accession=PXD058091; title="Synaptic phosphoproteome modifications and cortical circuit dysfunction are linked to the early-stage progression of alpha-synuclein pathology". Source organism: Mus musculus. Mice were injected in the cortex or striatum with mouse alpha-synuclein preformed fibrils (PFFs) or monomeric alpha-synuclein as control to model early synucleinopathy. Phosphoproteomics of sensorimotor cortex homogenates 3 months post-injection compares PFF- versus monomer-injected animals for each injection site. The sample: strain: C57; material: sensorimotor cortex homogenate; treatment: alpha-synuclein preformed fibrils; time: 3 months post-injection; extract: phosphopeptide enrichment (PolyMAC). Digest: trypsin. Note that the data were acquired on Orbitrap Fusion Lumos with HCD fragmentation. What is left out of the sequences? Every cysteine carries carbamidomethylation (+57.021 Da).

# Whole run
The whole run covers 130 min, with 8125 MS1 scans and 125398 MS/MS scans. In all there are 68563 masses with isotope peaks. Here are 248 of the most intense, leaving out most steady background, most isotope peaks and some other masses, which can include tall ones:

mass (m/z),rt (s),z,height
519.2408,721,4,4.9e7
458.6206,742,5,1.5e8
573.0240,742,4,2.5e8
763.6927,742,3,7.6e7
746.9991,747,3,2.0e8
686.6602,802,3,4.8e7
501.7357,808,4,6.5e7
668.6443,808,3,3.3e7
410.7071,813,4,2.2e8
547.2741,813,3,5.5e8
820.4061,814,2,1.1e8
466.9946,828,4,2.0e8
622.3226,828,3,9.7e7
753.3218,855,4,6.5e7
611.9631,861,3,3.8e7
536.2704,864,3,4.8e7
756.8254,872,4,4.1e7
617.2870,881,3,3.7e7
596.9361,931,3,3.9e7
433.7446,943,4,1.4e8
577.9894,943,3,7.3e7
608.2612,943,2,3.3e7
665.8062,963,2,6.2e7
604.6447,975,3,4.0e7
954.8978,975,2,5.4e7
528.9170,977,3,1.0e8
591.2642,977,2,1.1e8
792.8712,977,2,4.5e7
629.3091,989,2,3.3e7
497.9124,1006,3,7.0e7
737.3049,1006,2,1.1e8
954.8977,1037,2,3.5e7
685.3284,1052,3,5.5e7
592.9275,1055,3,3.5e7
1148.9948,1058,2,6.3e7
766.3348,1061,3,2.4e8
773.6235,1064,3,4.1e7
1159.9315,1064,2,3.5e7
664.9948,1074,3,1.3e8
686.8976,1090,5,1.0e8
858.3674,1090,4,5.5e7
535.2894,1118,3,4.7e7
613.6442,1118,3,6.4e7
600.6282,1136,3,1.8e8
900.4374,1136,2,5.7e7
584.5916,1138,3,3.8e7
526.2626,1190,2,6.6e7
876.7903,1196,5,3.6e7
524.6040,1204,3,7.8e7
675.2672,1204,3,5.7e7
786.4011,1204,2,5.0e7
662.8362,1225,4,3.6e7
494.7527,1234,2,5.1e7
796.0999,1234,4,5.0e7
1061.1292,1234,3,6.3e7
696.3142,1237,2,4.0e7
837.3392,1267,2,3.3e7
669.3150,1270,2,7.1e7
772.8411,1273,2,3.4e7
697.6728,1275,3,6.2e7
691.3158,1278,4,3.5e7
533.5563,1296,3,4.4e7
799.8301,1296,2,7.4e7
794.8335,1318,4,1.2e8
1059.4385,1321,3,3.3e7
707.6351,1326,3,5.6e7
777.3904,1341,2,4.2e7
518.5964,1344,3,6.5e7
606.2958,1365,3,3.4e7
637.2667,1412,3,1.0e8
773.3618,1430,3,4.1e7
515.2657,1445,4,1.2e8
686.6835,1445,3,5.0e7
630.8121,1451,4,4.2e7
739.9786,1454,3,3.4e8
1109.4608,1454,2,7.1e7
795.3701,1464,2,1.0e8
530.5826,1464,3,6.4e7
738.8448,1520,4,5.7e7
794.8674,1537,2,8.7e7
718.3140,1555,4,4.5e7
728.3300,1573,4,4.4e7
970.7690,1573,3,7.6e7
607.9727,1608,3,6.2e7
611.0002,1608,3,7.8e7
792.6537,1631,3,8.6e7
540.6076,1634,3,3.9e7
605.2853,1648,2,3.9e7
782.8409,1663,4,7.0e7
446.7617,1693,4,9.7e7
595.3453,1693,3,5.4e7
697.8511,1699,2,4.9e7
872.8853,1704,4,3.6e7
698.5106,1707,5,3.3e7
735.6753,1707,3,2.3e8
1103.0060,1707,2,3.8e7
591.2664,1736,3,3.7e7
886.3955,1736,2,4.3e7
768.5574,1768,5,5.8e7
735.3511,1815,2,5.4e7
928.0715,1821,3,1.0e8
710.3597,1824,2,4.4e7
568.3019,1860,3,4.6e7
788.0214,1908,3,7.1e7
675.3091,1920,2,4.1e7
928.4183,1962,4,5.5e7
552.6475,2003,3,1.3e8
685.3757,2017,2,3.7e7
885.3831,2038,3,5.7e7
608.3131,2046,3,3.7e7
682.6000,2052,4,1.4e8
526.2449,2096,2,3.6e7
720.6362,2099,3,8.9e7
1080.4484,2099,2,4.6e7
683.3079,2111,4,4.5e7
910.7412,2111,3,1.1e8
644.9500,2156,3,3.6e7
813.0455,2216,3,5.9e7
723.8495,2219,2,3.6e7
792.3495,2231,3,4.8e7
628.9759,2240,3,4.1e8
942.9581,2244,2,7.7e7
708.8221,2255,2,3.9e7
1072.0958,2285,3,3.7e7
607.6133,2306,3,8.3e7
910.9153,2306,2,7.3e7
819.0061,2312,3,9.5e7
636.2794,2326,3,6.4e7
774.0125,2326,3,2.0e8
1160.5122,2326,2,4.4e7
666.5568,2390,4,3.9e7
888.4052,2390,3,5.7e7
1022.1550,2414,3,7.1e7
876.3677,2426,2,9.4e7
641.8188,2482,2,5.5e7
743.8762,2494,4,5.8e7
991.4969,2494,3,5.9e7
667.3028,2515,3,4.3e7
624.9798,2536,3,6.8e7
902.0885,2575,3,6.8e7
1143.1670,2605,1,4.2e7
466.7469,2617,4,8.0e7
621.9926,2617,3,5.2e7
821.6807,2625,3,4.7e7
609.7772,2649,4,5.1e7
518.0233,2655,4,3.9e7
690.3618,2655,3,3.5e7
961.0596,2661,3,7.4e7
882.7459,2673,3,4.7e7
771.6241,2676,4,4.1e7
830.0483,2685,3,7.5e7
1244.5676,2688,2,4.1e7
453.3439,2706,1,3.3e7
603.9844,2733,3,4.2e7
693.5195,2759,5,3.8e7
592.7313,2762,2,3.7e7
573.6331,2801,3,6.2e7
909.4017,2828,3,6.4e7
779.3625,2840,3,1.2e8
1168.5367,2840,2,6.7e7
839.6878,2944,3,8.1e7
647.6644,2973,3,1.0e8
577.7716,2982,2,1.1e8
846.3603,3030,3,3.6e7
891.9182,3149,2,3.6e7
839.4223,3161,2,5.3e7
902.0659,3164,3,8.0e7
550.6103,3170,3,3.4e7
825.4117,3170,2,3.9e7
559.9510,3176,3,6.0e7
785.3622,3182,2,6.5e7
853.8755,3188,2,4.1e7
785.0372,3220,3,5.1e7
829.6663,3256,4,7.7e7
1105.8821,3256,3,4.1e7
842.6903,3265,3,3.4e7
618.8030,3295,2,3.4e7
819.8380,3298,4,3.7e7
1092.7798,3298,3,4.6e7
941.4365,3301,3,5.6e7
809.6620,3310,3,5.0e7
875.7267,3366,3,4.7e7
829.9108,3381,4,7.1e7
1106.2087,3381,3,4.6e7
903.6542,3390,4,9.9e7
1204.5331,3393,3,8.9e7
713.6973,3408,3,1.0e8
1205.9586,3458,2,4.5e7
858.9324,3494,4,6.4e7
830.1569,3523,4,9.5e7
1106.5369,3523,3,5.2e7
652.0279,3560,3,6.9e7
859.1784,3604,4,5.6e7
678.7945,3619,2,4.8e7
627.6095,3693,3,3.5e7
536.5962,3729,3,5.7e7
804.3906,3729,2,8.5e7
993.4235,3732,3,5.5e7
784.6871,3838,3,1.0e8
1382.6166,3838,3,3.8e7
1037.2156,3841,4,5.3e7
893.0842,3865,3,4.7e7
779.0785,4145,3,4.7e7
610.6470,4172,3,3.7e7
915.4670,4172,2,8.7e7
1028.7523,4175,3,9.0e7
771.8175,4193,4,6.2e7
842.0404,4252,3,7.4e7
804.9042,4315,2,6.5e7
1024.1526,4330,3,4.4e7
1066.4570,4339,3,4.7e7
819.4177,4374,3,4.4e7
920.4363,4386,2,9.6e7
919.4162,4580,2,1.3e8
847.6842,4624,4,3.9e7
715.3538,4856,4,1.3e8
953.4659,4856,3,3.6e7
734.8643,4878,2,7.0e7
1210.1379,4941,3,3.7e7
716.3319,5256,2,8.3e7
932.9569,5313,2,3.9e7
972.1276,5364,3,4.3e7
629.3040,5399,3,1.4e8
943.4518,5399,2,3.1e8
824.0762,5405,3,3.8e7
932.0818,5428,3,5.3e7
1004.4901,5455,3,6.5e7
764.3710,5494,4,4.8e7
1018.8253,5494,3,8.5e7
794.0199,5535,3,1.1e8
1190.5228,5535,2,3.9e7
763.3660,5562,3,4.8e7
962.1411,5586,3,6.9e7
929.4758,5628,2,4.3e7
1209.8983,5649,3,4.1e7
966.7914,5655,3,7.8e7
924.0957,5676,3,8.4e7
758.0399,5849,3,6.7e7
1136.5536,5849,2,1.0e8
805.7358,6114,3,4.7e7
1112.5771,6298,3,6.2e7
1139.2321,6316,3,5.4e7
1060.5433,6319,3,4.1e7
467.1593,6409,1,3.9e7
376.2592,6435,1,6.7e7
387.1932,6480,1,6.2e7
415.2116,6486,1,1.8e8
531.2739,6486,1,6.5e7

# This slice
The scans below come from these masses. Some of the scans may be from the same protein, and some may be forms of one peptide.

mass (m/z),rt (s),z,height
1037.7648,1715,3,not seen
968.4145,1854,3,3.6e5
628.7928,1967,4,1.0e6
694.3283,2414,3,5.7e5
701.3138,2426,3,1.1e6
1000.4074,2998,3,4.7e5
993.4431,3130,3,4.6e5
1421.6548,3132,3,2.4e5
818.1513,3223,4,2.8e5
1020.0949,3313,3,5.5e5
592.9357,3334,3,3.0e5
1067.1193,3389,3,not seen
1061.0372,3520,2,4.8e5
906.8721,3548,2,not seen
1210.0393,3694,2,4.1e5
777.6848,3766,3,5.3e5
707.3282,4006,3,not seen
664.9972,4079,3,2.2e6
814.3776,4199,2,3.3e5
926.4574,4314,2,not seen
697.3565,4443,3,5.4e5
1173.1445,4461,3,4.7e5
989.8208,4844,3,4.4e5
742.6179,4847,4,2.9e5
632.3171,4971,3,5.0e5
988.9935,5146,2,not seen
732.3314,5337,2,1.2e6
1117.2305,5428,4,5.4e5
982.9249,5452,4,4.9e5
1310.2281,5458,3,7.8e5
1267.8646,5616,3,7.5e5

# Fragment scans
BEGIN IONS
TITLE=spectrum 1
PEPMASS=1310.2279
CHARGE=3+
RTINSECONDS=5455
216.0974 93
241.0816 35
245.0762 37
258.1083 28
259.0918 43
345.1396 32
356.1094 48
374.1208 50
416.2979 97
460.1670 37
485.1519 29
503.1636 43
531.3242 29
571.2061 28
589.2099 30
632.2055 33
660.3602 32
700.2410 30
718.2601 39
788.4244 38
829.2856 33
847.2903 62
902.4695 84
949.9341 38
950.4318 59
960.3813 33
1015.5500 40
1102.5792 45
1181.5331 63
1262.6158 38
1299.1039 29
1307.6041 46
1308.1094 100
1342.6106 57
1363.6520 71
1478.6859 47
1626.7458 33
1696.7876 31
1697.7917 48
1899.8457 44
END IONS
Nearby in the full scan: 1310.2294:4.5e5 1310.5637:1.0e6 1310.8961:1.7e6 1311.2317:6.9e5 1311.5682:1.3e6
Fragment assignments: 416.2979 -> y3; 531.3242 -> y4; 660.3602 -> y5; 788.4244 -> y6; 902.4695 -> y7; 1015.5500 -> y8; 1102.5792 -> y9; 1262.6158 -> y10; 1363.6520 -> y11; 1478.6859 -> y12; 1696.7876 -> y14; 949.9341 -> y16^2; 1307.6041 -> y23^2; 216.0974 -> b2; 345.1396 -> b3; 460.1670 -> b4; 589.2099 -> b5; 718.2601 -> b6; 847.2903 -> b7; 960.3813 -> b8; 1299.1039 -> y23-NH3^2; 571.2061 -> b5-H2O; 700.2410 -> b6-H2O; 829.2856 -> b7-H2O; 241.0816 -> internal-EE-H2O; 245.0762 -> internal-ED; 258.1083 -> internal-QE; 259.0918 -> internal-EE; 356.1094 -> internal-EDE-H2O; 374.1208 -> internal-EDE; 503.1636 -> internal-EDEE; 950.4318 -> y16^2 iso1; 1308.1094 -> y23^2 iso1; 1697.7917 -> y14 iso1
Best hit: SQEDEEEISTS[Phospho]PGVSEFVSDAFDTCSLNQEDLRK
Posterior probability: 0.75
Next best: SQEDEEEIS[Phospho]TSPGVSEFVSDAFDTCSLNQEDLRK (0.15); SQEDEEEIST[Phospho]SPGVSEFVSDAFDTCSLNQEDLRK (0.10)
Positional isomers that this scan does not fully resolve.
Protein: Synapse-associated protein 1 (Syap1, Q9D5V6)

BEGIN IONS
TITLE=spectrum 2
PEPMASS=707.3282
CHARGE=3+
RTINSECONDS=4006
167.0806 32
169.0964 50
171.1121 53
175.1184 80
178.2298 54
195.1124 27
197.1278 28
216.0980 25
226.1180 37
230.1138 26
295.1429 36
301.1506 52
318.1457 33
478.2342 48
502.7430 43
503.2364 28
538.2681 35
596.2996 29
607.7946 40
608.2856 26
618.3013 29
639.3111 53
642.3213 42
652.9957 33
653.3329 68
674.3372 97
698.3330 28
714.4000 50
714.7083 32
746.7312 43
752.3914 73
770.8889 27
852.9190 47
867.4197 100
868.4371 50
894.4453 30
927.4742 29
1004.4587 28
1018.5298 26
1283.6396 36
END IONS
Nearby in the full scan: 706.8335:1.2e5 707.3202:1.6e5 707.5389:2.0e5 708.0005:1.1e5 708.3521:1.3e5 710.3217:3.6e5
Fragment assignments: 175.1184 -> y1; 639.3111 -> y5; 752.3914 -> y6; 867.4197 -> y7; 502.7430 -> y8^2; 171.1121 -> b2; 318.1457 -> b3; 1283.6396 -> y11-H3PO4; 642.3213 -> y11-H3PO4^2; 770.8889 -> y13-H3PO4^2; 674.3372 -> precursor-H3PO4^3
Best hit: VAM[Oxidation]YKEPS[Phospho]LHDLTEFSR as its M+1 isotope
Posterior probability: 0.95
Protein: Fibroblast growth factor 13 (Fgf13, P70377)

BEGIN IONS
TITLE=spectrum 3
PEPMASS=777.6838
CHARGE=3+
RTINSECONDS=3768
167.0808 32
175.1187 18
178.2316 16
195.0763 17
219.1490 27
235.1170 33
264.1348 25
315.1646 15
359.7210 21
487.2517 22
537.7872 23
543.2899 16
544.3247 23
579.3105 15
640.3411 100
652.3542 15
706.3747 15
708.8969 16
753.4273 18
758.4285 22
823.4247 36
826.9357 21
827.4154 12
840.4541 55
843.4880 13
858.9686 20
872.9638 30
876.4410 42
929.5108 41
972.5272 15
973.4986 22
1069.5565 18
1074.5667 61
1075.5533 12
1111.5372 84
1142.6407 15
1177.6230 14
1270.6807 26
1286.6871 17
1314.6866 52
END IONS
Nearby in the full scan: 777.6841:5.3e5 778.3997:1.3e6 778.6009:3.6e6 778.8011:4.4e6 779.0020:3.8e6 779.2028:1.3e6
Fragment assignments: 175.1187 -> y1; 876.4410 -> y8; 973.4986 -> y9; 487.2517 -> y9^2; 219.1490 -> a2
Best hit: VFSGGEDLEAVSS[Phospho]PPTSESLSR
Posterior probability: 0.30
Next best: VFSGGEDLEAVS[Phospho]SPPTSESLSR (0.25)
Positional isomers that this scan does not fully resolve.
Protein: Ribosomal protein S6 kinase delta-1 (Rps6kc1, Q8BLK9), if the peptide is right

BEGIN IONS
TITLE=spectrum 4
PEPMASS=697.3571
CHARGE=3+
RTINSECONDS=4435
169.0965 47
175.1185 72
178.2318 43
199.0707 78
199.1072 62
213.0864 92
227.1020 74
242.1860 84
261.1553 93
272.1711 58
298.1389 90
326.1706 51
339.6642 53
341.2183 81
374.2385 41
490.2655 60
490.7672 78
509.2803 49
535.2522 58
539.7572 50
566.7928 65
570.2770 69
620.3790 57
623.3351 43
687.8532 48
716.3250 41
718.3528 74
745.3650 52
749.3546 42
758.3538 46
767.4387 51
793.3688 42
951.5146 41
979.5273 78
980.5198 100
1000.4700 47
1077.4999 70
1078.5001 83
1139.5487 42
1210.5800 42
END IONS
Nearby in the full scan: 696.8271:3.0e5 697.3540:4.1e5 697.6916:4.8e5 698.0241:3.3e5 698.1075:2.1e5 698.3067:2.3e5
Fragment assignments: 261.1553 -> y2; 374.2385 -> y3; 951.5146 -> y8; 169.0965 -> b2; 298.1389 -> b3; 749.3546 -> b7; 1139.5487 -> b10; 570.2770 -> b10^2; 1210.5800 -> b11; 793.3688 -> b14-H2O^2; 326.1706 -> internal-PEV
Best hit: APEVSQHVYQAYETILKN
Posterior probability: 0.90
Protein: AP-1 complex subunit beta-1 (Ap1b1, O35643)

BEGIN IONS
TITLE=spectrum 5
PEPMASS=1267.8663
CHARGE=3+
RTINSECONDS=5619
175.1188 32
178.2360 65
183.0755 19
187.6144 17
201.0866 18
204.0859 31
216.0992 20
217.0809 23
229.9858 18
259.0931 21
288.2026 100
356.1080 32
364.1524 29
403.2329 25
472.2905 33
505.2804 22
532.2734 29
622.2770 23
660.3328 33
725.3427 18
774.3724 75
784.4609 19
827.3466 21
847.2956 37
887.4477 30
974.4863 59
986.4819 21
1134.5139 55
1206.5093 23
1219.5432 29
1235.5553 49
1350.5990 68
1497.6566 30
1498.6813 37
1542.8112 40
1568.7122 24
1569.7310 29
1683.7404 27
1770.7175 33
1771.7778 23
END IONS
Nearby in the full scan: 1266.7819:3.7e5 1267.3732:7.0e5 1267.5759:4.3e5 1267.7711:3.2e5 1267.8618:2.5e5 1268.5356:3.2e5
Fragment assignments: 175.1188 -> y1; 288.2026 -> y2; 403.2329 -> y3; 532.2734 -> y4; 660.3328 -> y5; 774.3724 -> y6; 887.4477 -> y7; 974.4863 -> y8; 1134.5139 -> y9; 1235.5553 -> y10; 1350.5990 -> y11; 1497.6566 -> y12; 1568.7122 -> y13; 1683.7404 -> y14; 216.0992 -> b2; 847.2956 -> b7; 217.0809 -> internal-SE; 259.0931 -> internal-EE; 364.1524 -> internal-SEF
Best hit: SQEDEEEISTS[Phospho]PGVSEFVSDAFDTCSLNQEDLR as its M+1 isotope
Posterior probability: 0.45
Next best: SQEDEEEISTSPGVSEFVS[Phospho]DAFDTCSLNQEDLR as its M+1 isotope (0.20); SQEDEEEIS[Phospho]TSPGVSEFVSDAFDTCSLNQEDLR as its M+1 isotope (0.15); SQEDEEEISTSPGVS[Phospho]EFVSDAFDTCSLNQEDLR as its M+1 isotope (0.10)
Positional isomers that this scan does not fully resolve.
Protein: Synapse-associated protein 1 (Syap1, Q9D5V6)

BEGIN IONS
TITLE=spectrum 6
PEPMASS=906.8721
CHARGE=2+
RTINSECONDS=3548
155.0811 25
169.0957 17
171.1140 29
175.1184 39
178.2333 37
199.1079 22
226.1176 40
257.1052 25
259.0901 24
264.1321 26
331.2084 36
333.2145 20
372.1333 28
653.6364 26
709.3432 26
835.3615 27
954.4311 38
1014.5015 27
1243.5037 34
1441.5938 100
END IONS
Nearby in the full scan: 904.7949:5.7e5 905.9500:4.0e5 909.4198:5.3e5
Fragment assignments: 175.1184 -> y1; 709.3432 -> y5; 954.4311 -> y7; 1243.5037 -> y9; 1441.5938 -> y11; 372.1333 -> b3; 171.1140 -> internal-PT-CO; 199.1079 -> internal-PT
Best hit: CPNPTCENMNFSWR
Posterior probability: 0.80
Protein: RNA-binding protein FUS (Fus, P56959), if the peptide is right

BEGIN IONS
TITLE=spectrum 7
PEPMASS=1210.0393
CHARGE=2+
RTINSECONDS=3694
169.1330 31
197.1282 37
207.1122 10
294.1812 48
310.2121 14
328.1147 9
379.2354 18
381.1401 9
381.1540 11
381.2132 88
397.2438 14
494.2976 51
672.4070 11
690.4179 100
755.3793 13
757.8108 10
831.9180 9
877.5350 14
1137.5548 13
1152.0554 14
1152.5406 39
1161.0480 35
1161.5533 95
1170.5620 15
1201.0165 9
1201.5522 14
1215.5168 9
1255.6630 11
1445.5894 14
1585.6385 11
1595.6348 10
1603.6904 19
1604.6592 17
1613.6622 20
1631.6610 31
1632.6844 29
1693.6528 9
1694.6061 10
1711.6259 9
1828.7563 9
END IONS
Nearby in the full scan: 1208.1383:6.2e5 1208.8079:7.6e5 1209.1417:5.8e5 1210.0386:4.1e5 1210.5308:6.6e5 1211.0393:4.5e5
Fragment assignments: 294.1812 -> y2; 381.2132 -> y3; 494.2976 -> y4; 690.4179 -> y6; 672.4070 -> y6-H2O; 328.1147 -> b3-H2O; 1215.5168 -> b12-H3PO4; 1445.5894 -> b14-H3PO4; 1631.6610 -> b16-H3PO4; 1711.6259 -> b16-H2O; 1161.0480 -> precursor-H3PO4^2; 1201.0165 -> precursor-H2O^2; 169.1330 -> internal-VP-CO; 197.1282 -> internal-VP; 310.2121 -> internal-PVI; 397.2438 -> internal-PVIS
Best hit: ESEAQDSVSRGS[Phospho]DDSVPVISFK
Posterior probability: 0.30
Next best: ESEAQDS[Phospho]VSRGSDDSVPVISFK (0.20); ESEAQDSVS[Phospho]RGSDDSVPVISFK (0.20); ES[Phospho]EAQDSVSRGSDDSVPVISFK (0.10)
Positional isomers that this scan does not fully resolve.
Protein: Ribosomal protein S6 kinase delta-1 (Rps6kc1, Q8BLK9)

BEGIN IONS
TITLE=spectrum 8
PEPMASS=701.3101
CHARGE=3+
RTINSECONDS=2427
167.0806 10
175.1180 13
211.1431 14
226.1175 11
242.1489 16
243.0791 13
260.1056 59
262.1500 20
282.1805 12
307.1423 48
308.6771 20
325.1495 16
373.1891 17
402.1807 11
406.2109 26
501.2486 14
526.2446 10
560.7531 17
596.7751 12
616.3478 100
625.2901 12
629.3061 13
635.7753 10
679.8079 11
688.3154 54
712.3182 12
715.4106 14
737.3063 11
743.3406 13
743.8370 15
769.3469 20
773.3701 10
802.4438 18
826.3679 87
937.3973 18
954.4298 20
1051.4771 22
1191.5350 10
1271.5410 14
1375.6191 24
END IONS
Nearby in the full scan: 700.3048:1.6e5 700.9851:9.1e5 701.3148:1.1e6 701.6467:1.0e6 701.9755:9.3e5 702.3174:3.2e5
Fragment assignments: 175.1180 -> y1; 262.1500 -> y2; 625.2901 -> y5; 712.3182 -> y6; 769.3469 -> y7; 826.3679 -> y8; 954.4298 -> y9; 1051.4771 -> y10; 526.2446 -> y10^2; 737.3063 -> y14^2; 260.1056 -> b2; 373.1891 -> b3; 501.2486 -> b4; 629.3061 -> b5; 937.3973 -> y9-NH3; 560.7531 -> y11-H3PO4^2; 1191.5350 -> y12-H3PO4; 1375.6191 -> y14-H3PO4; 688.3154 -> y14-H3PO4^2; 226.1175 -> internal-QP; 242.1489 -> internal-LQ; 402.1807 -> internal-CLQ
Best hit: VCLQQPSAS[Phospho]PQGGSSFESR
Posterior probability: 0.90
Protein: Ribosomal protein S6 kinase delta-1 (Rps6kc1, Q8BLK9)

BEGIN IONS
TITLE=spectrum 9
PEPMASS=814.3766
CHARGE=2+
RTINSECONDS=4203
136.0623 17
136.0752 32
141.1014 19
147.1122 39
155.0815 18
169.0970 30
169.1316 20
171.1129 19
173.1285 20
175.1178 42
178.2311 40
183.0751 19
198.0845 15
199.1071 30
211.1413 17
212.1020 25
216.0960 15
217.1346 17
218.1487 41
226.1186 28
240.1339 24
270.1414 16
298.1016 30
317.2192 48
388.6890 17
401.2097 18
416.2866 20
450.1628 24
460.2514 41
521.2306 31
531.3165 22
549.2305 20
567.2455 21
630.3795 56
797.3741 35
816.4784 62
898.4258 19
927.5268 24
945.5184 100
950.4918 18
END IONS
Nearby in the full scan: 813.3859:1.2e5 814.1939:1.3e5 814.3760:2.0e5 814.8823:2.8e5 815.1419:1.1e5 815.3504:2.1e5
Fragment assignments: 147.1122 -> y1; 218.1487 -> y2; 317.2192 -> y3; 416.2866 -> y4; 531.3165 -> y5; 630.3795 -> y6; 816.4784 -> y8; 945.5184 -> y9; 183.0751 -> b2-H2O; 298.1016 -> b3-H2O; 171.1129 -> internal-VA
Best hit: EADT[Phospho]SVESVVDVVAK
Posterior probability: 0.55
Next best: EADTS[Phospho]VESVVDVVAK (0.45)
Positional isomers that this scan does not fully resolve.
Protein: Transmembrane protein 200C (Tmem200c, J3QK46)

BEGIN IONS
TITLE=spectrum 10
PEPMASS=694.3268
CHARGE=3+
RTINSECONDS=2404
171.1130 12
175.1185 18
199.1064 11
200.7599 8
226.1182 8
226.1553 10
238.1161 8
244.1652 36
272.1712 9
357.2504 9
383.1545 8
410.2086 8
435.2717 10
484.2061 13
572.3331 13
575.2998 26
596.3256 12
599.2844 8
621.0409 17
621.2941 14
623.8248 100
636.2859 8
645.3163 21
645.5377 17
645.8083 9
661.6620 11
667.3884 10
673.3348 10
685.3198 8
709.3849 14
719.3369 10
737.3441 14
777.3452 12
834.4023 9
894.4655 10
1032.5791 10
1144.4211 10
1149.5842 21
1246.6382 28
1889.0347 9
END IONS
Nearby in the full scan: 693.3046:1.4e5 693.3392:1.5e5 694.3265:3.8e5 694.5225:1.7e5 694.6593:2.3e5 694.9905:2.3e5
Fragment assignments: 175.1185 -> y1; 435.2717 -> y3; 572.3331 -> y4; 709.3849 -> y5; 894.4655 -> y7; 1149.5842 -> y10; 575.2998 -> y10^2; 1246.6382 -> y11; 623.8248 -> y11^2; 199.1064 -> b2; 484.2061 -> b5-H3PO4; 737.3441 -> b8-H3PO4; 834.4023 -> b9-H3PO4; 171.1130 -> a2; 661.6620 -> precursor-H3PO4^3
Best hit: TPTDS[Phospho]PGVPPSANAHHLFR
Posterior probability: 0.85
Next best: TPT[Phospho]DSPGVPPSANAHHLFR (0.10); T[Phospho]PTDSPGVPPSANAHHLFR (0.05)
Positional isomers that this scan does not fully resolve.
Protein: Ribosomal protein S6 kinase alpha-2 (Rps6ka2, Q9WUT3)

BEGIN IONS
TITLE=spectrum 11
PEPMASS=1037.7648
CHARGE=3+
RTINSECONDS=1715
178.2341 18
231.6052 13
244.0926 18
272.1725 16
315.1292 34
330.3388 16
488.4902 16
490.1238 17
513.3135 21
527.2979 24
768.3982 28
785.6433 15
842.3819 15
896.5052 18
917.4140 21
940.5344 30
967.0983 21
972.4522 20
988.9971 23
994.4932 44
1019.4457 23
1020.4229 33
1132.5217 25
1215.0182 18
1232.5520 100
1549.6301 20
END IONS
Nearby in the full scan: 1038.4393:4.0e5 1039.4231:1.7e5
Fragment assignments: 527.2979 -> y5; 768.3982 -> y8; 994.4932 -> y10; 513.3135 -> b4; 917.4140 -> b7; 1232.5520 -> b10
Best hit: KRLDCEDVTDPSTEHS[Phospho]S[Phospho]PEGPSPGPTR
Posterior probability: 0.20
Next best: KRLDCEDVTDPS[Phospho]TEHSS[Phospho]PEGPSPGPTR (0.20); KRLDCEDVTDPST[Phospho]EHSS[Phospho]PEGPSPGPTR (0.10)
Positional isomers that this scan does not fully resolve.
Protein: Transmembrane protein 200C (Tmem200c, J3QK46), if the peptide is right

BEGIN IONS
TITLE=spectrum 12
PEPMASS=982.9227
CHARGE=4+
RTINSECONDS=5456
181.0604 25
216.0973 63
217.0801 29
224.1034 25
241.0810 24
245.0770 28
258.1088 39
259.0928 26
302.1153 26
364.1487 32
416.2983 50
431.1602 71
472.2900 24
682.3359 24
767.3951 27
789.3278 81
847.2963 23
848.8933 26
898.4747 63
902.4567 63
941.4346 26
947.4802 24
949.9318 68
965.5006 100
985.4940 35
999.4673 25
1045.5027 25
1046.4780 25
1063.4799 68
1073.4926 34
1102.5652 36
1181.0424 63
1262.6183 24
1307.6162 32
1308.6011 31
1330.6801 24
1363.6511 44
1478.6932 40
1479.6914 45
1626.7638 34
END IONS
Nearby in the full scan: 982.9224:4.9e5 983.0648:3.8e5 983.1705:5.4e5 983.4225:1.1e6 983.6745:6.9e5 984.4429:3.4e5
Fragment assignments: 416.2983 -> y3; 902.4567 -> y7; 1262.6183 -> y10; 1363.6511 -> y11; 682.3359 -> y11^2; 1478.6932 -> y12; 848.8933 -> y14^2; 949.9318 -> y16^2; 999.4673 -> y17^2; 1181.0424 -> y20^2; 1307.6162 -> y23^2; 216.0973 -> b2; 847.2963 -> b7; 364.1487 -> internal-SEF; 1479.6914 -> y12 iso1
Best hit: SQEDEEEISTS[Phospho]PGVSEFVSDAFDTCSLNQEDLRK
Posterior probability: 0.60
Next best: SQEDEEEIS[Phospho]TSPGVSEFVSDAFDTCSLNQEDLRK (0.20); SQEDEEEIST[Phospho]SPGVSEFVSDAFDTCSLNQEDLRK (0.05)
Positional isomers that this scan does not fully resolve.
Protein: Synapse-associated protein 1 (Syap1, Q9D5V6)

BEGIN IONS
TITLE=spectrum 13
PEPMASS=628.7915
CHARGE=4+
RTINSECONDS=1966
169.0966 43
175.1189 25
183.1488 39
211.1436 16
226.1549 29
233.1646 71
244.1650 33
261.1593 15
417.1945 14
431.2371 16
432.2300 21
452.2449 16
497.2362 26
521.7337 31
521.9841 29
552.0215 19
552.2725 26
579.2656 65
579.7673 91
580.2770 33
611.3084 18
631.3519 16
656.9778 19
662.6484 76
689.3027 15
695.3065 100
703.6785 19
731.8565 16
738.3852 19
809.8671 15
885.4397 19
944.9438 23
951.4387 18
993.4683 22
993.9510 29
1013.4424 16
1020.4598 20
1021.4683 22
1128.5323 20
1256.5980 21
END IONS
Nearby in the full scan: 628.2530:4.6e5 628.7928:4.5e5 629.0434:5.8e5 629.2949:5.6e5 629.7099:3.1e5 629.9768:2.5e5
Fragment assignments: 432.2300 -> y8^2; 695.3065 -> y18^3; 261.1593 -> b2; 944.9438 -> y17-H3PO4^2; 993.4683 -> y18-H3PO4^2; 579.2656 -> b10-H2O^2; 579.7673 -> b10-NH3^2; 233.1646 -> a2
Best hit: LFPAPPEKS[Phospho]QEETDSTKEEAAK
Posterior probability: 0.25
Next best: LFPAPPEKSQEET[Phospho]DSTKEEAAK (0.20); LFPAPPEKSQEETDS[Phospho]TKEEAAK (0.10)
Positional isomers that this scan does not fully resolve.
Protein: Secretogranin-3 (Scg3, P47867), if the peptide is right

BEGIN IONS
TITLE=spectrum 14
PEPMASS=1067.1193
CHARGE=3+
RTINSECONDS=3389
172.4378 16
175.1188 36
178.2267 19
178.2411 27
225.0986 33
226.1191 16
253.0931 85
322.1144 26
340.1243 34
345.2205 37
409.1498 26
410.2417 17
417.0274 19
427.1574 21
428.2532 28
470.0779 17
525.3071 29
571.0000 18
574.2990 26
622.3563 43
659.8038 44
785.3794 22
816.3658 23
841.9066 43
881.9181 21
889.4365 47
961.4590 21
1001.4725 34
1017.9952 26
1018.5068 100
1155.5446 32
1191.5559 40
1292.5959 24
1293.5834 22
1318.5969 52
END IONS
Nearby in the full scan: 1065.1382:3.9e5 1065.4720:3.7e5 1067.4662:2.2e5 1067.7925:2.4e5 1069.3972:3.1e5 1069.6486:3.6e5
Fragment assignments: 175.1188 -> y1; 345.2205 -> y3; 574.2990 -> y5; 889.4365 -> y8; 1155.5446 -> y10; 1292.5959 -> y11; 253.0931 -> b2; 340.1243 -> b3; 427.1574 -> b4; 785.3794 -> y7-NH3; 322.1144 -> b3-H2O; 409.1498 -> b4-H2O; 225.0986 -> a2
Best hit: DHSSPFY[Phospho]SPSHN[Deamidated]GLLADHHESLDNDVAR as its M+1 isotope
Posterior probability: 0.60
Next best: DHSSPFYS[Phospho]PSHNGLLADHHESLDNDVAR as its M+2 isotope (0.20); DHSSPFYSPS[Phospho]HNGLLADHHESLDNDVAR as its M+2 isotope (0.05)
Protein: PALM2-AKAP2 fusion protein (Pakap, O54931)

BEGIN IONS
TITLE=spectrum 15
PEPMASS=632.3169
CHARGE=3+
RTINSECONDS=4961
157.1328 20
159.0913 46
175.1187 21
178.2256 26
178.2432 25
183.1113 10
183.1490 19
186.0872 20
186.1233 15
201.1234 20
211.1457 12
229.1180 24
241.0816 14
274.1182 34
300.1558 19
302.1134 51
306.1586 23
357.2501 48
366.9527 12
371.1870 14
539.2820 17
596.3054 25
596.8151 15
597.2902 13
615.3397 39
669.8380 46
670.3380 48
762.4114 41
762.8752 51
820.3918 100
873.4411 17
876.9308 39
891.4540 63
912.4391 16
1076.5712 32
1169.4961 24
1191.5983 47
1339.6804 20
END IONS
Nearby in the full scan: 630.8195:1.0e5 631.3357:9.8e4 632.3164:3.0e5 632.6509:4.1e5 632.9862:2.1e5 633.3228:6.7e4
Fragment assignments: 357.2501 -> y3; 615.3397 -> y6; 762.4114 -> y7; 891.4540 -> y8; 1076.5712 -> y10; 1191.5983 -> y11; 596.3054 -> y11^2; 669.8380 -> y12^2; 762.8752 -> y13^2; 820.3918 -> y14^2; 876.9308 -> y15^2; 912.4391 -> y16^2; 371.1870 -> b4; 873.4411 -> y8-H2O; 183.1490 -> internal-PI-CO; 186.1233 -> internal-GK; 201.1234 -> internal-ID-CO; 211.1457 -> internal-PI; 229.1180 -> internal-ID; 274.1182 -> internal-DW-CO; 300.1558 -> internal-AID; 302.1134 -> internal-DW; 159.0913 -> imm(W); 670.3380 -> y12^2 iso1
Best hit: AAIDWFDGKEFSGNPIK
Posterior probability: 0.99
Protein: RNA-binding protein FUS (Fus, P56959)

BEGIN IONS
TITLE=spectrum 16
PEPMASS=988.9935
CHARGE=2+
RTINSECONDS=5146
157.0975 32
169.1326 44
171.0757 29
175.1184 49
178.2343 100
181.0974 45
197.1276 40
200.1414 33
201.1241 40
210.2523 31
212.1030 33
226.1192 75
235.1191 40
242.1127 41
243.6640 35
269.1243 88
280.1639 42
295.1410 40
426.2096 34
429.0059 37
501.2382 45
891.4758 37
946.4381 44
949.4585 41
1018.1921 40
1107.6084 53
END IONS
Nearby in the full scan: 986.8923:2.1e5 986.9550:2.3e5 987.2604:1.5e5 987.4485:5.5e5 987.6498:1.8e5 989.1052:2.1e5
Fragment assignments: no ion series assigned
Best hit: no peptide assigned

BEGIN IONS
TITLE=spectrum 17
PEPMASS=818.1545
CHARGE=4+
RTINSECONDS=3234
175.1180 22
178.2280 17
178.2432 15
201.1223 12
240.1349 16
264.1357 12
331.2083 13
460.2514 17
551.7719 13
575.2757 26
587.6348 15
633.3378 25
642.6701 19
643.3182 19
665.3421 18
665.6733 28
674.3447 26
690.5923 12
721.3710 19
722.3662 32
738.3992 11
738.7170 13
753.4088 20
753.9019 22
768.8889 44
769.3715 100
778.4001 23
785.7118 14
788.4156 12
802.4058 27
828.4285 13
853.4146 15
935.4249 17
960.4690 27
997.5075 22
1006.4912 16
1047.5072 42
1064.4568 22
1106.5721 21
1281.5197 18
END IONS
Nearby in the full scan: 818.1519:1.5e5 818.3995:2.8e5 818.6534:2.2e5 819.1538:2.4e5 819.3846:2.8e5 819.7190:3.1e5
Fragment assignments: 175.1180 -> y1; 331.2083 -> y3; 460.2514 -> y4; 575.2757 -> y5; 674.3447 -> y6; 802.4058 -> y7; 960.4690 -> y9; 1047.5072 -> y10; 753.4088 -> b14-H3PO4^2; 1106.5721 -> b21-H3PO4^2
Best hit: GS[Phospho]PTRPNPPVRNLHQSGFSLSGTQVDEGVR
Posterior probability: 0.70
Next best: GSPT[Phospho]RPNPPVRNLHQSGFSLSGTQVDEGVR (0.10)
Positional isomers that this scan does not fully resolve.
Protein: Dihydropyrimidinase-related protein 3 (Dpysl3, Q62188)

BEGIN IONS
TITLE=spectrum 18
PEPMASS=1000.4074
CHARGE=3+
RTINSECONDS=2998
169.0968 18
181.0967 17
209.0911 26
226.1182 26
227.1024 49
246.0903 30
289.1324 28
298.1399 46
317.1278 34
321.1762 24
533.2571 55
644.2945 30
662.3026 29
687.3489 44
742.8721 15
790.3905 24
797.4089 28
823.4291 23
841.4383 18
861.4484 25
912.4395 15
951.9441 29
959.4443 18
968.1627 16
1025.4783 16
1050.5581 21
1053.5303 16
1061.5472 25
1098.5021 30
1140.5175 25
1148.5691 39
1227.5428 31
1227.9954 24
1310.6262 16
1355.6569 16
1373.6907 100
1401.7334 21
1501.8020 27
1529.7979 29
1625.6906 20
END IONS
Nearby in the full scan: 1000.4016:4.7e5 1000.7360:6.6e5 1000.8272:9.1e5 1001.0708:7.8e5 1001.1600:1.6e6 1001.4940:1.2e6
Fragment assignments: 797.4089 -> y7; 912.4395 -> y8; 1098.5021 -> y10; 1227.5428 -> y11; 246.0903 -> b3; 317.1278 -> b4; 289.1324 -> a4
Best hit: MGGAITAASCNHSSS[Phospho]MEEGEDSTFVTSR
Posterior probability: 0.15
Next best: MGGAITAAS[Phospho]CNHSSSMEEGEDSTFVTSR (0.10); MGGAITAASCNHSS[Phospho]SMEEGEDSTFVTSR (0.10); MGGAITAASCNHS[Phospho]SSMEEGEDSTFVTSR (0.10)
Positional isomers that this scan does not fully resolve.
Protein: Leucine zipper protein 1 (Luzp1, Q8R4U7), if the peptide is right

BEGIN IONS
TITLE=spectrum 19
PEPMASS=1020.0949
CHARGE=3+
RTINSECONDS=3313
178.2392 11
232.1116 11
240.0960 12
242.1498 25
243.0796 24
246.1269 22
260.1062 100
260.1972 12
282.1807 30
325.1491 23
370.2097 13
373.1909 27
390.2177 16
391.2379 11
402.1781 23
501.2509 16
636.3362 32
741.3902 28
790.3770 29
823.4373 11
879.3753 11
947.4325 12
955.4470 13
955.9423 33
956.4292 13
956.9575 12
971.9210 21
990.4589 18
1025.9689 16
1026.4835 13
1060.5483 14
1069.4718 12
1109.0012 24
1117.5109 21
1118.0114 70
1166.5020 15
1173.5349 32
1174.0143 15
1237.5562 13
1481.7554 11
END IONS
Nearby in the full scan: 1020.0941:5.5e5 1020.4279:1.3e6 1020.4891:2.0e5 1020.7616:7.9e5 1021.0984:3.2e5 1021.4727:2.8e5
Fragment assignments: 260.1972 -> y2; 391.2379 -> y3; 636.3362 -> y6; 260.1062 -> b2; 373.1909 -> b3; 501.2509 -> b4; 955.4470 -> y19-H3PO4^2; 1166.5020 -> y23-H3PO4^2; 232.1116 -> a2; 370.2097 -> internal-LQQ; 402.1781 -> internal-CLQ
Best hit: VCLQQPSAS[Phospho]PQGGSSFES[Phospho]RGSDTGSMLK
Posterior probability: 0.20
Next best: VCLQQPSAS[Phospho]PQGGSSFESRGS[Phospho]DTGSMLK (0.15); VCLQQPSAS[Phospho]PQGGSS[Phospho]FESRGSDTGSMLK (0.15); VCLQQPSAS[Phospho]PQGGS[Phospho]SFESRGSDTGSMLK (0.10)
Positional isomers that this scan does not fully resolve.
Protein: Ribosomal protein S6 kinase delta-1 (Rps6kc1, Q8BLK9), if the peptide is right

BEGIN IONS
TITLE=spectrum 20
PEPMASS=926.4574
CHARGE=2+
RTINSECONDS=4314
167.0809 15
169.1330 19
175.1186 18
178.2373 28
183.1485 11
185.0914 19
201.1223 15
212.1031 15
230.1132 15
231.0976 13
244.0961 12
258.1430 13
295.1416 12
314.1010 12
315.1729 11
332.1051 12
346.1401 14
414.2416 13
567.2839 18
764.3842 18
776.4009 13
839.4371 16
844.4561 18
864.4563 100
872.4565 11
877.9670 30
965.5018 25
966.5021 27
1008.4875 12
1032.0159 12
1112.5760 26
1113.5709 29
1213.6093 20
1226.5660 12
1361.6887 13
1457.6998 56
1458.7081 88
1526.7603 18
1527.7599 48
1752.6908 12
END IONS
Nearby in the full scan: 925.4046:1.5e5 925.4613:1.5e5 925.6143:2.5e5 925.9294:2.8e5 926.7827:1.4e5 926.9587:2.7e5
Fragment assignments: 175.1186 -> y1; 567.2839 -> y4; 864.4563 -> y7; 965.5018 -> y8; 1112.5760 -> y9; 1213.6093 -> y10; 1526.7603 -> y13-H3PO4; 966.5021 -> y8 iso1; 1113.5709 -> y9 iso1
Best hit: KVPS[Phospho]FTFTPTVTYQR
Posterior probability: 0.95
Protein: Roundabout homolog 1 (Robo1, O89026)

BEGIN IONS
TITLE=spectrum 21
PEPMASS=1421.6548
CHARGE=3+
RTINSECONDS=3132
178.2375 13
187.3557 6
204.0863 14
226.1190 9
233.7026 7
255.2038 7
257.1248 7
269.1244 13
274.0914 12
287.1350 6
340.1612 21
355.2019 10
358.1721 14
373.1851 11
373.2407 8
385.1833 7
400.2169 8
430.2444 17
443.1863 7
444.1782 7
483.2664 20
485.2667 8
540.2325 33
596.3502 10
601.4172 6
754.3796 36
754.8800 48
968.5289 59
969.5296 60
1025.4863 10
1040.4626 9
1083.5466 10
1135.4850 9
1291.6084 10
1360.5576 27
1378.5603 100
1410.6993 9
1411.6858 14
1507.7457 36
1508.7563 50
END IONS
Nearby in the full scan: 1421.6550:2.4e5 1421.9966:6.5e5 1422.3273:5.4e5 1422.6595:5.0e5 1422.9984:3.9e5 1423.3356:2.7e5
Fragment assignments: 483.2664 -> y4; 596.3502 -> y5; 968.5289 -> y8; 1083.5466 -> y9; 1410.6993 -> y12; 1507.7457 -> y13; 754.3796 -> y13^2; 400.2169 -> b5; 287.1350 -> internal-SAGA; 373.1851 -> internal-PQF; 385.1833 -> internal-QQQ; 540.2325 -> internal-PPTED; 754.8800 -> y13^2 iso1; 969.5296 -> y8 iso1; 1508.7563 -> y13 iso1
Best hit: LSAGAAPSEES[Phospho]PERPVEPTEEQQQQPPTEDPQFLHQAK
Posterior probability: 0.40
Next best: LSAGAAPS[Phospho]EESPERPVEPTEEQQQQPPTEDPQFLHQAK (0.10); LSAGAAPSEESPERPVEPT[Phospho]EEQQQQPPTEDPQFLHQAK (0.05)
Positional isomers that this scan does not fully resolve.
Protein: Synapse-associated protein 1 (Syap1, Q9D5V6), if the peptide is right

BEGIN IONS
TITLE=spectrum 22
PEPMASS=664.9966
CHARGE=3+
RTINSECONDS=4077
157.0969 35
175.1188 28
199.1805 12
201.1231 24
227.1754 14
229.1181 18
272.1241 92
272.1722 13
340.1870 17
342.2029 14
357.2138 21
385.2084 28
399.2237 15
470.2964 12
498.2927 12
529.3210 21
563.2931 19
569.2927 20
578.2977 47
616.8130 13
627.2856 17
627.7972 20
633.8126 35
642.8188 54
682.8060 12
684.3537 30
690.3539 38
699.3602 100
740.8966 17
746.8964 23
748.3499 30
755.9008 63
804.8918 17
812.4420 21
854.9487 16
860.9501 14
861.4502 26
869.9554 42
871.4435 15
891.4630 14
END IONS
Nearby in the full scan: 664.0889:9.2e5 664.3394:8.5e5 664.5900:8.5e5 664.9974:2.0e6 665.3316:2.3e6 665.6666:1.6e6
Fragment assignments: 175.1188 -> y1; 529.3210 -> y4; 627.2856 -> y11^2; 748.3499 -> y13^2; 804.8918 -> y14^2; 157.0969 -> b2; 272.1241 -> b3; 385.2084 -> b4; 498.2927 -> b5; 871.4435 -> y8-H3PO4; 578.2977 -> y11-H3PO4^2; 642.8188 -> y12-H3PO4^2; 682.8060 -> y12-H2O^2; 699.3602 -> y13-H3PO4^2; 755.9008 -> y14-H3PO4^2; 812.4420 -> y15-H3PO4^2; 869.9554 -> y16-H3PO4^2; 860.9501 -> b17-H3PO4^2; 357.2138 -> a4; 470.2964 -> a5; 199.1805 -> internal-LL-CO; 201.1231 -> internal-DL-CO; 227.1754 -> internal-LL; 229.1181 -> internal-DL; 342.2029 -> internal-DLL; 399.2237 -> internal-LEGV; 861.4502 -> b17-H3PO4^2 iso1
Best hit: GVDLLLEGVQGESS[Phospho]PTRR
Posterior probability: 0.80
Next best: GVDLLLEGVQGES[Phospho]SPTRR (0.15)
Positional isomers that this scan does not fully resolve.
Protein: Ribosomal protein S6 kinase delta-1 (Rps6kc1, Q8BLK9)

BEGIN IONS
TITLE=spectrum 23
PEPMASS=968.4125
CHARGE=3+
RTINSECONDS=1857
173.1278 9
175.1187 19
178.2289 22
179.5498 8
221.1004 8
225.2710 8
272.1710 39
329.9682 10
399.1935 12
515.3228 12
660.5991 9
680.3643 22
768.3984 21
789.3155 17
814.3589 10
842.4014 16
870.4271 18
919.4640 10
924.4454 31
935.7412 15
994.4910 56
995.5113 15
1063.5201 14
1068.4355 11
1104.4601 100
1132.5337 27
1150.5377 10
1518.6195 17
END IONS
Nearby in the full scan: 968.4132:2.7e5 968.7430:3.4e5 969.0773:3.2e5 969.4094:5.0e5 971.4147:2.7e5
Fragment assignments: 175.1187 -> y1; 768.3984 -> y8; 994.4910 -> y10; 789.3155 -> b6; 1104.4601 -> b9; 1518.6195 -> b13; 1063.5201 -> y11-H3PO4; 1150.5377 -> y12-H3PO4; 935.7412 -> precursor-H3PO4^3
Best hit: RLDCEDVTDPSTEHSS[Phospho]PEGPSPGPTR
Posterior probability: 0.85
Protein: Transmembrane protein 200C (Tmem200c, J3QK46)

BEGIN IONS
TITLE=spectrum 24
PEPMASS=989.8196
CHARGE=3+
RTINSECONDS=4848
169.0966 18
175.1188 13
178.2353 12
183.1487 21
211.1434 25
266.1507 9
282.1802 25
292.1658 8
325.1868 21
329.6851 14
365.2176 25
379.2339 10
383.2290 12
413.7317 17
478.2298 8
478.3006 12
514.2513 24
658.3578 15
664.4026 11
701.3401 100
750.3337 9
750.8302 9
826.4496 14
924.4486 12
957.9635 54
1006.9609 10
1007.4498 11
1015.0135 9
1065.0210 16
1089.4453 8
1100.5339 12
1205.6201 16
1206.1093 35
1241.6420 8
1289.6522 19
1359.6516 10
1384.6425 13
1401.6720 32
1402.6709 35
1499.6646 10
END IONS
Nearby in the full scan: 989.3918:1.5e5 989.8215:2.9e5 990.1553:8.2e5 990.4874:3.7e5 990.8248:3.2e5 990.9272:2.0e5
Fragment assignments: 175.1188 -> y1; 658.3578 -> y5; 329.6851 -> y5^2; 1499.6646 -> y12; 750.3337 -> y12^2; 1006.9609 -> y17^2; 1402.6709 -> y25^2; 292.1658 -> b2; 826.4496 -> y7-H3PO4; 413.7317 -> y7-H3PO4^2; 1401.6720 -> y12-H3PO4; 701.3401 -> y12-H3PO4^2; 957.9635 -> y17-H3PO4^2; 1065.0210 -> y19-H3PO4^2; 1100.5339 -> y20-H3PO4^2; 1205.6201 -> y22-H3PO4^2; 1289.6522 -> y24-H3PO4^2; 169.0966 -> internal-PA; 183.1487 -> internal-PL-CO; 211.1434 -> internal-PL; 266.1507 -> internal-PAP; 282.1802 -> internal-APL; 379.2339 -> internal-PAPL; 383.2290 -> internal-PLAT; 514.2513 -> internal-PSTLD; 750.8302 -> y12^2 iso1
Best hit: YKPAPLATLPSTLDPAEYDVS[Phospho]PETRR
Posterior probability: 0.90
Protein: NADH dehydrogenase [ubiquinone] 1 beta subcomplex subunit 4 (Ndufb4, Q9CQC7)

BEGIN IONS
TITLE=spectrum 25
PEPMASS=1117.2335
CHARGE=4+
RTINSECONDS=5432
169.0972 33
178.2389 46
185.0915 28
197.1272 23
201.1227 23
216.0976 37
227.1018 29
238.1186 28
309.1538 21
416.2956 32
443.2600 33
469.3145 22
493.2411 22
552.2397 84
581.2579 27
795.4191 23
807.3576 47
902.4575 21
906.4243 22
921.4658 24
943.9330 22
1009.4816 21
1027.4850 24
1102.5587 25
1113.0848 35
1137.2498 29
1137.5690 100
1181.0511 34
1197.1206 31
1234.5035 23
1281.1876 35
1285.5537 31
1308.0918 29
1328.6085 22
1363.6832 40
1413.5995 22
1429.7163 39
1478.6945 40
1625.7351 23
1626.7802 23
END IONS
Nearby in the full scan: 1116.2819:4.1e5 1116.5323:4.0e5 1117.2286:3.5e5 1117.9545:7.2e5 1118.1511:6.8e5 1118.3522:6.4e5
Fragment assignments: 416.2956 -> y3; 902.4575 -> y7; 1363.6832 -> y11; 1478.6945 -> y12; 1625.7351 -> y13; 906.4243 -> y15^2; 1181.0511 -> y20^2; 216.0976 -> b2; 1234.5035 -> b21^2; 1027.4850 -> b9-H3PO4; 1285.5537 -> b11-H3PO4
Best hit: SQLKS[Phospho]QEDEEEISTS[Phospho]PGVSEFVSDAFDTCSLNQEDLRK as its M+1 isotope
Posterior probability: 0.50
Next best: SQLKS[Phospho]QEDEEEIS[Phospho]TSPGVSEFVSDAFDTCSLNQEDLRK as its M+1 isotope (0.15); SQLKS[Phospho]QEDEEEIST[Phospho]SPGVSEFVSDAFDTCSLNQEDLRK as its M+1 isotope (0.05)
Positional isomers that this scan does not fully resolve.
Protein: Synapse-associated protein 1 (Syap1, Q9D5V6), if the peptide is right

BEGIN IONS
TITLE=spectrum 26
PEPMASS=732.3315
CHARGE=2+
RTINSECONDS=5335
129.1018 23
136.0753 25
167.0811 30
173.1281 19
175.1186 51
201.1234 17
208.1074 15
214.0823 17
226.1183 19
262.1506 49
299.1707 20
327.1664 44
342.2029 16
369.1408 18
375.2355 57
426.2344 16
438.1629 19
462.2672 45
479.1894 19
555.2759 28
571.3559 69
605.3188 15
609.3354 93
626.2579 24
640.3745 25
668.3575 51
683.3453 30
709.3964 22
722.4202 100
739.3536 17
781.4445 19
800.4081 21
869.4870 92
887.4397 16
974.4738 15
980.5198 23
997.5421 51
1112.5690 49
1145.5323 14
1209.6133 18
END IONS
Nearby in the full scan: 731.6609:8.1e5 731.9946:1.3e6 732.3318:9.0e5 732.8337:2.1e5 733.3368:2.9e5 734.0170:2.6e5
Fragment assignments: 175.1186 -> y1; 375.2355 -> y3; 462.2672 -> y4; 609.3354 -> y5; 722.4202 -> y6; 869.4870 -> y7; 997.5421 -> y8; 1112.5690 -> y9; 1209.6133 -> y10; 605.3188 -> y10^2; 980.5198 -> y8-NH3; 369.1408 -> b4-H3PO4; 683.3453 -> precursor-H3PO4^2; 173.1281 -> internal-SL-CO; 201.1234 -> internal-SL
Best hit: SS[Phospho]PDQFLFSSLR
Posterior probability: 0.80
Next best: S[Phospho]SPDQFLFSSLR (0.15)
Positional isomers that this scan does not fully resolve.
Protein: Ribosomal protein S6 kinase delta-1 (Rps6kc1, Q8BLK9)

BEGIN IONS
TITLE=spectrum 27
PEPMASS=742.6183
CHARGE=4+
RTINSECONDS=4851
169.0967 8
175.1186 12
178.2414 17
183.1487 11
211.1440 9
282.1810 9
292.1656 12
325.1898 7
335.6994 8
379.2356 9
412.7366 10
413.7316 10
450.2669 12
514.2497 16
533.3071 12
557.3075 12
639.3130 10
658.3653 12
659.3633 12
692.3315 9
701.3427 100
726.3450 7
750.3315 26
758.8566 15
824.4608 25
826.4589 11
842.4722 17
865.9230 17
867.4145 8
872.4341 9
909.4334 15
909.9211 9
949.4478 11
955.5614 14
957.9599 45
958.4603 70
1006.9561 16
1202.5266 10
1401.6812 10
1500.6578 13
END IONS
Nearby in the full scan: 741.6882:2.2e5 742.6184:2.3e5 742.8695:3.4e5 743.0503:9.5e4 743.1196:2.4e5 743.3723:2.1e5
The same neutral mass as scan 24, in a different charge state and at about the same time. The peaks in common include that scan's b2, y1, y5, y12^2 and y17^2.
Fragment assignments: 175.1186 -> y1; 658.3653 -> y5; 1202.5266 -> y9; 750.3315 -> y12^2; 1006.9561 -> y17^2; 292.1656 -> b2; 557.3075 -> b5; 335.6994 -> b6^2; 842.4722 -> b8; 955.5614 -> b9; 826.4589 -> y7-H3PO4; 413.7316 -> y7-H3PO4^2; 1401.6812 -> y12-H3PO4; 701.3427 -> y12-H3PO4^2; 758.8566 -> y13-H3PO4^2; 865.9230 -> y15-H3PO4^2; 909.4334 -> y16-H3PO4^2; 957.9599 -> y17-H3PO4^2; 824.4608 -> b8-H2O; 412.7366 -> b8-H2O^2; 169.0967 -> internal-PA; 183.1487 -> internal-PL-CO; 211.1440 -> internal-PL; 282.1810 -> internal-APL; 379.2356 -> internal-PAPL; 514.2497 -> internal-PSTLD; 958.4603 -> y17-H3PO4^2 iso1
Best hit: YKPAPLATLPSTLDPAEYDVS[Phospho]PETRR
Posterior probability: 0.98
Protein: NADH dehydrogenase [ubiquinone] 1 beta subcomplex subunit 4 (Ndufb4, Q9CQC7)

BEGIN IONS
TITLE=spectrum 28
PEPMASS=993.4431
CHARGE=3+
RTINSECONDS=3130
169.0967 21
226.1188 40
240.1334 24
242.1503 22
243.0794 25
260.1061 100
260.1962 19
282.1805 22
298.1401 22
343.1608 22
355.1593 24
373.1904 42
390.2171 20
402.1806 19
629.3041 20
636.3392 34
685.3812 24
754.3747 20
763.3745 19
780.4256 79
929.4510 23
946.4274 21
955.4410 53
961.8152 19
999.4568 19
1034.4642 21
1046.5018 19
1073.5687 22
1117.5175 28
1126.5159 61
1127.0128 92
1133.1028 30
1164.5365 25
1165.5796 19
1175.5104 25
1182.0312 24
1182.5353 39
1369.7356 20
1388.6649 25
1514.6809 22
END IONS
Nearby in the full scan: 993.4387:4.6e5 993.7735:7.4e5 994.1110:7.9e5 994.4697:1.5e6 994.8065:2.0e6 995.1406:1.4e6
Fragment assignments: 260.1962 -> y2; 636.3392 -> y6; 1175.5104 -> y23^2; 260.1061 -> b2; 373.1904 -> b3; 629.3041 -> b5; 955.4410 -> y19-H3PO4^2; 1034.4642 -> y21-H3PO4^2; 1126.5159 -> y23-H3PO4^2; 343.1608 -> internal-PSAS; 402.1806 -> internal-CLQ; 1127.0128 -> y23-H3PO4^2 iso1
Best hit: VCLQQPSASPQGGSSFES[Phospho]RGSDTGSMLK
Posterior probability: 0.30
Next best: VCLQQPSASPQGGSSFESRGS[Phospho]DTGSMLK (0.30); VCLQQPSASPQGGSS[Phospho]FESRGSDTGSMLK (0.15); VCLQQPSASPQGGS[Phospho]SFESRGSDTGSMLK (0.15)
Positional isomers that this scan does not fully resolve.
Protein: Ribosomal protein S6 kinase delta-1 (Rps6kc1, Q8BLK9)

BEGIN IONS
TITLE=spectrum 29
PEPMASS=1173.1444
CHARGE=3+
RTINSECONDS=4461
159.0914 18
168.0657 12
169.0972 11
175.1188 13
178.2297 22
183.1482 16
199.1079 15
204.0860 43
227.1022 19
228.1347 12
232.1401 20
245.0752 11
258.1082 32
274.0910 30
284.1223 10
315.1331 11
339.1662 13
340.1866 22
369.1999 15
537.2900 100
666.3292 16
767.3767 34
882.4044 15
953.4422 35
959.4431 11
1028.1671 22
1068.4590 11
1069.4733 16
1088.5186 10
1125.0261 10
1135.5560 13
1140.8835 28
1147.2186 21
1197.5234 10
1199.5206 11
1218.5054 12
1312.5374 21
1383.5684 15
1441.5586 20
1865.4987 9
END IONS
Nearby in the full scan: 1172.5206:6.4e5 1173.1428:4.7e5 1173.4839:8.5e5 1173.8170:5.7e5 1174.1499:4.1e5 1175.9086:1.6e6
Fragment assignments: 175.1188 -> y1; 232.1401 -> y2; 369.1999 -> y3; 537.2900 -> y5; 666.3292 -> y6; 767.3767 -> y7; 882.4044 -> y8; 953.4422 -> y9; 1068.4590 -> y10; 1197.5234 -> y11; 1312.5374 -> y12; 258.1082 -> b3; 1383.5684 -> y26-H3PO4^2; 169.0972 -> internal-PA; 199.1079 -> internal-PE-CO; 227.1022 -> internal-PE; 245.0752 -> internal-ED; 284.1223 -> internal-GPE; 340.1866 -> internal-EPL; 159.0914 -> imm(W)
Best hit: GAELGPEPLELS[Phospho]DSGDDAGWEDEDADTEPAHGR
Posterior probability: 0.50
Next best: GAELGPEPLELSDS[Phospho]GDDAGWEDEDADTEPAHGR (0.40)
Positional isomers that this scan does not fully resolve.
Protein: Protein arginine N-methyltransferase 3 (Prmt3, Q922H1)

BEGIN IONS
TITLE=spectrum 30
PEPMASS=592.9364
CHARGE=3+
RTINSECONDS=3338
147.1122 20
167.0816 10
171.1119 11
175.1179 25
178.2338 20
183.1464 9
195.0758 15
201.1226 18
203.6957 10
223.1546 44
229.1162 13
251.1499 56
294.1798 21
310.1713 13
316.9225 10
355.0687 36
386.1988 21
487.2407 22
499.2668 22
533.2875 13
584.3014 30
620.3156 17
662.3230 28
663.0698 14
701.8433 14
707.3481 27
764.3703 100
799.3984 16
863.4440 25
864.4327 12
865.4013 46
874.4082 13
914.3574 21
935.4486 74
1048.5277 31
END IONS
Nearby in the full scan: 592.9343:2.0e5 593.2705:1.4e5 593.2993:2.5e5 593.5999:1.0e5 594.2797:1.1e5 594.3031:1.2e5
Fragment assignments: 175.1179 -> y1; 533.2875 -> y4; 620.3156 -> y5; 707.3481 -> y6; 764.3703 -> y7; 863.4440 -> y8; 914.3574 -> b7; 487.2407 -> b4-H3PO4; 584.3014 -> b5-H3PO4
Best hit: NRS[Phospho]FPTMVGSSVQMR
Posterior probability: 0.95
Protein: Trafficking kinesin-binding protein 1 (Trak1, Q6PD31)

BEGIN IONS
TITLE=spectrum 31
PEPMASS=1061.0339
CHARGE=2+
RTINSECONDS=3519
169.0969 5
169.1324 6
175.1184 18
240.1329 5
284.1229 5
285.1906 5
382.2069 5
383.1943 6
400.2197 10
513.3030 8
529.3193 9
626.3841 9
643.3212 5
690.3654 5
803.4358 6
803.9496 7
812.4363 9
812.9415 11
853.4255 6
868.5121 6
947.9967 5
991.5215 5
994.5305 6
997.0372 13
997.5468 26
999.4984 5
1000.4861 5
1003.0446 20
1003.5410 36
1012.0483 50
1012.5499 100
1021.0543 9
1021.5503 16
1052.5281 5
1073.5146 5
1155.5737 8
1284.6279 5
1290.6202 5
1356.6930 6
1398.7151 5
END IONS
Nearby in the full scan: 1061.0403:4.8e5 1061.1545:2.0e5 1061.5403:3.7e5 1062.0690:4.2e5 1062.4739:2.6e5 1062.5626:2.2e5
Fragment assignments: 175.1184 -> y1; 529.3193 -> y4; 285.1906 -> b3; 400.2197 -> b4; 513.3030 -> b5; 626.3841 -> b6; 868.5121 -> b8; 999.4984 -> y9-H3PO4; 1155.5737 -> y11-H3PO4; 1284.6279 -> y12-H3PO4; 812.4363 -> y15-H3PO4^2; 947.9967 -> y18-H3PO4^2; 169.0969 -> b2-NH3; 382.2069 -> b4-H2O; 383.1943 -> b4-NH3; 1012.0483 -> precursor-H3PO4^2; 1052.5281 -> precursor-NH3^2; 812.9415 -> y15-H3PO4^2 iso1; 1012.5499 -> precursor-H3PO4^2 iso1
Best hit: KGVDLLLEGVQGESS[Phospho]PTRR
Posterior probability: 0.70
Next best: KGVDLLLEGVQGES[Phospho]SPTRR (0.15)
Positional isomers that this scan does not fully resolve.
Protein: Ribosomal protein S6 kinase delta-1 (Rps6kc1, Q8BLK9)

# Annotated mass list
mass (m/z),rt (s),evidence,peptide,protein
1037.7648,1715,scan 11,KRLDCEDVTDPSTEHS[Phospho]S[Phospho]PEGPSPGPTR (only a guess),"Tmem200c, if the peptide is right"
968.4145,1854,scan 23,RLDCEDVTDPSTEHSS[Phospho]PEGPSPGPTR,Tmem200c
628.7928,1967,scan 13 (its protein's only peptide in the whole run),LFPAPPEKS[Phospho]QEETDSTKEEAAK (only a guess),"Scg3, if the peptide is right (rests on one peptide)"
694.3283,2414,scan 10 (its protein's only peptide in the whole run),TPTDS[Phospho]PGVPPSANAHHLFR (site uncertain),Rps6ka2 (rests on one peptide)
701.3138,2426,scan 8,VCLQQPSAS[Phospho]PQGGSSFESR,Rps6kc1
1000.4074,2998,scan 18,MGGAITAASCNHSSS[Phospho]MEEGEDSTFVTSR (only a guess),"Luzp1, if the peptide is right"
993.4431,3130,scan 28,VCLQQPSASPQGGSSFES[Phospho]RGSDTGSMLK (site uncertain),Rps6kc1
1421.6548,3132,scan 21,LSAGAAPSEES[Phospho]PERPVEPTEEQQQQPPTEDPQFLHQAK (only a guess),"Syap1, if the peptide is right"
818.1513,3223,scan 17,GS[Phospho]PTRPNPPVRNLHQSGFSLSGTQVDEGVR (site uncertain),Dpysl3
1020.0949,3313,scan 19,VCLQQPSAS[Phospho]PQGGSSFES[Phospho]RGSDTGSMLK (only a guess),"Rps6kc1, if the peptide is right"
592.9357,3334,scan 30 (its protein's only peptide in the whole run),NRS[Phospho]FPTMVGSSVQMR,Trak1 (rests on one peptide)
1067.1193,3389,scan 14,DHSSPFY[Phospho]SPSHN[Deamidated]GLLADHHESLDNDVAR as its M+1 isotope (modification uncertain),Pakap
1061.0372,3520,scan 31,KGVDLLLEGVQGESS[Phospho]PTRR (site uncertain),Rps6kc1
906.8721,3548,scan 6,CPNPTCENMNFSWR (uncertain),"Fus, if the peptide is right"
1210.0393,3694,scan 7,ESEAQDSVSRGS[Phospho]DDSVPVISFK (site uncertain),Rps6kc1
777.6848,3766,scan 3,VFSGGEDLEAVSS[Phospho]PPTSESLSR (only a guess),"Rps6kc1, if the peptide is right"
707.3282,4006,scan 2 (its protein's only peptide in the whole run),VAM[Oxidation]YKEPS[Phospho]LHDLTEFSR as its M+1 isotope,Fgf13 (rests on one peptide)
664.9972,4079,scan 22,GVDLLLEGVQGESS[Phospho]PTRR (site uncertain),Rps6kc1
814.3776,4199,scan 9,EADT[Phospho]SVESVVDVVAK (site uncertain),Tmem200c
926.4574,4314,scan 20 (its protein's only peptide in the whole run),KVPS[Phospho]FTFTPTVTYQR,Robo1 (rests on one peptide)
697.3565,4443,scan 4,APEVSQHVYQAYETILKN,Ap1b1
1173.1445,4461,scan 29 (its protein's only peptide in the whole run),GAELGPEPLELS[Phospho]DSGDDAGWEDEDADTEPAHGR (site uncertain),Prmt3 (rests on one peptide)
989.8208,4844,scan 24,YKPAPLATLPSTLDPAEYDVS[Phospho]PETRR,Ndufb4
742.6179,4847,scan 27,YKPAPLATLPSTLDPAEYDVS[Phospho]PETRR,Ndufb4
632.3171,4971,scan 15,AAIDWFDGKEFSGNPIK,Fus
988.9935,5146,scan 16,unlabelled,-
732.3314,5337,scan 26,SS[Phospho]PDQFLFSSLR (site uncertain),Rps6kc1
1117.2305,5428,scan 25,SQLKS[Phospho]QEDEEEISTS[Phospho]PGVSEFVSDAFDTCSLNQEDLRK as its M+1 isotope (uncertain),"Syap1, if the peptide is right"
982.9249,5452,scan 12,SQEDEEEISTS[Phospho]PGVSEFVSDAFDTCSLNQEDLRK (site uncertain),Syap1
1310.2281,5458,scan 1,SQEDEEEISTS[Phospho]PGVSEFVSDAFDTCSLNQEDLRK (site uncertain),Syap1
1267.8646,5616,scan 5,SQEDEEEISTS[Phospho]PGVSEFVSDAFDTCSLNQEDLR as its M+1 isotope (site uncertain),Syap1

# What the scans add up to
- Scans 1, 5 and 12: 2 peptides of Synapse-associated protein 1 (Syap1, Q9D5V6). These scans cover residues 273-306 of its 365 residues. Scans 21 and 25 may belong here too.
- Scans 7, 8, 22, 26, 28 and 31: 6 peptides of Ribosomal protein S6 kinase delta-1 (Rps6kc1, Q8BLK9). These scans cover residues 267-285, 440-467, 647-668 and 778-789 of its 1056 residues. Scans 3 and 19 may belong here too.
- Scans 9 and 23: 2 peptides of Transmembrane protein 200C (Tmem200c, J3QK46). These scans cover residues 559-573 and 575-600 of its 637 residues. Scan 11 may belong here too.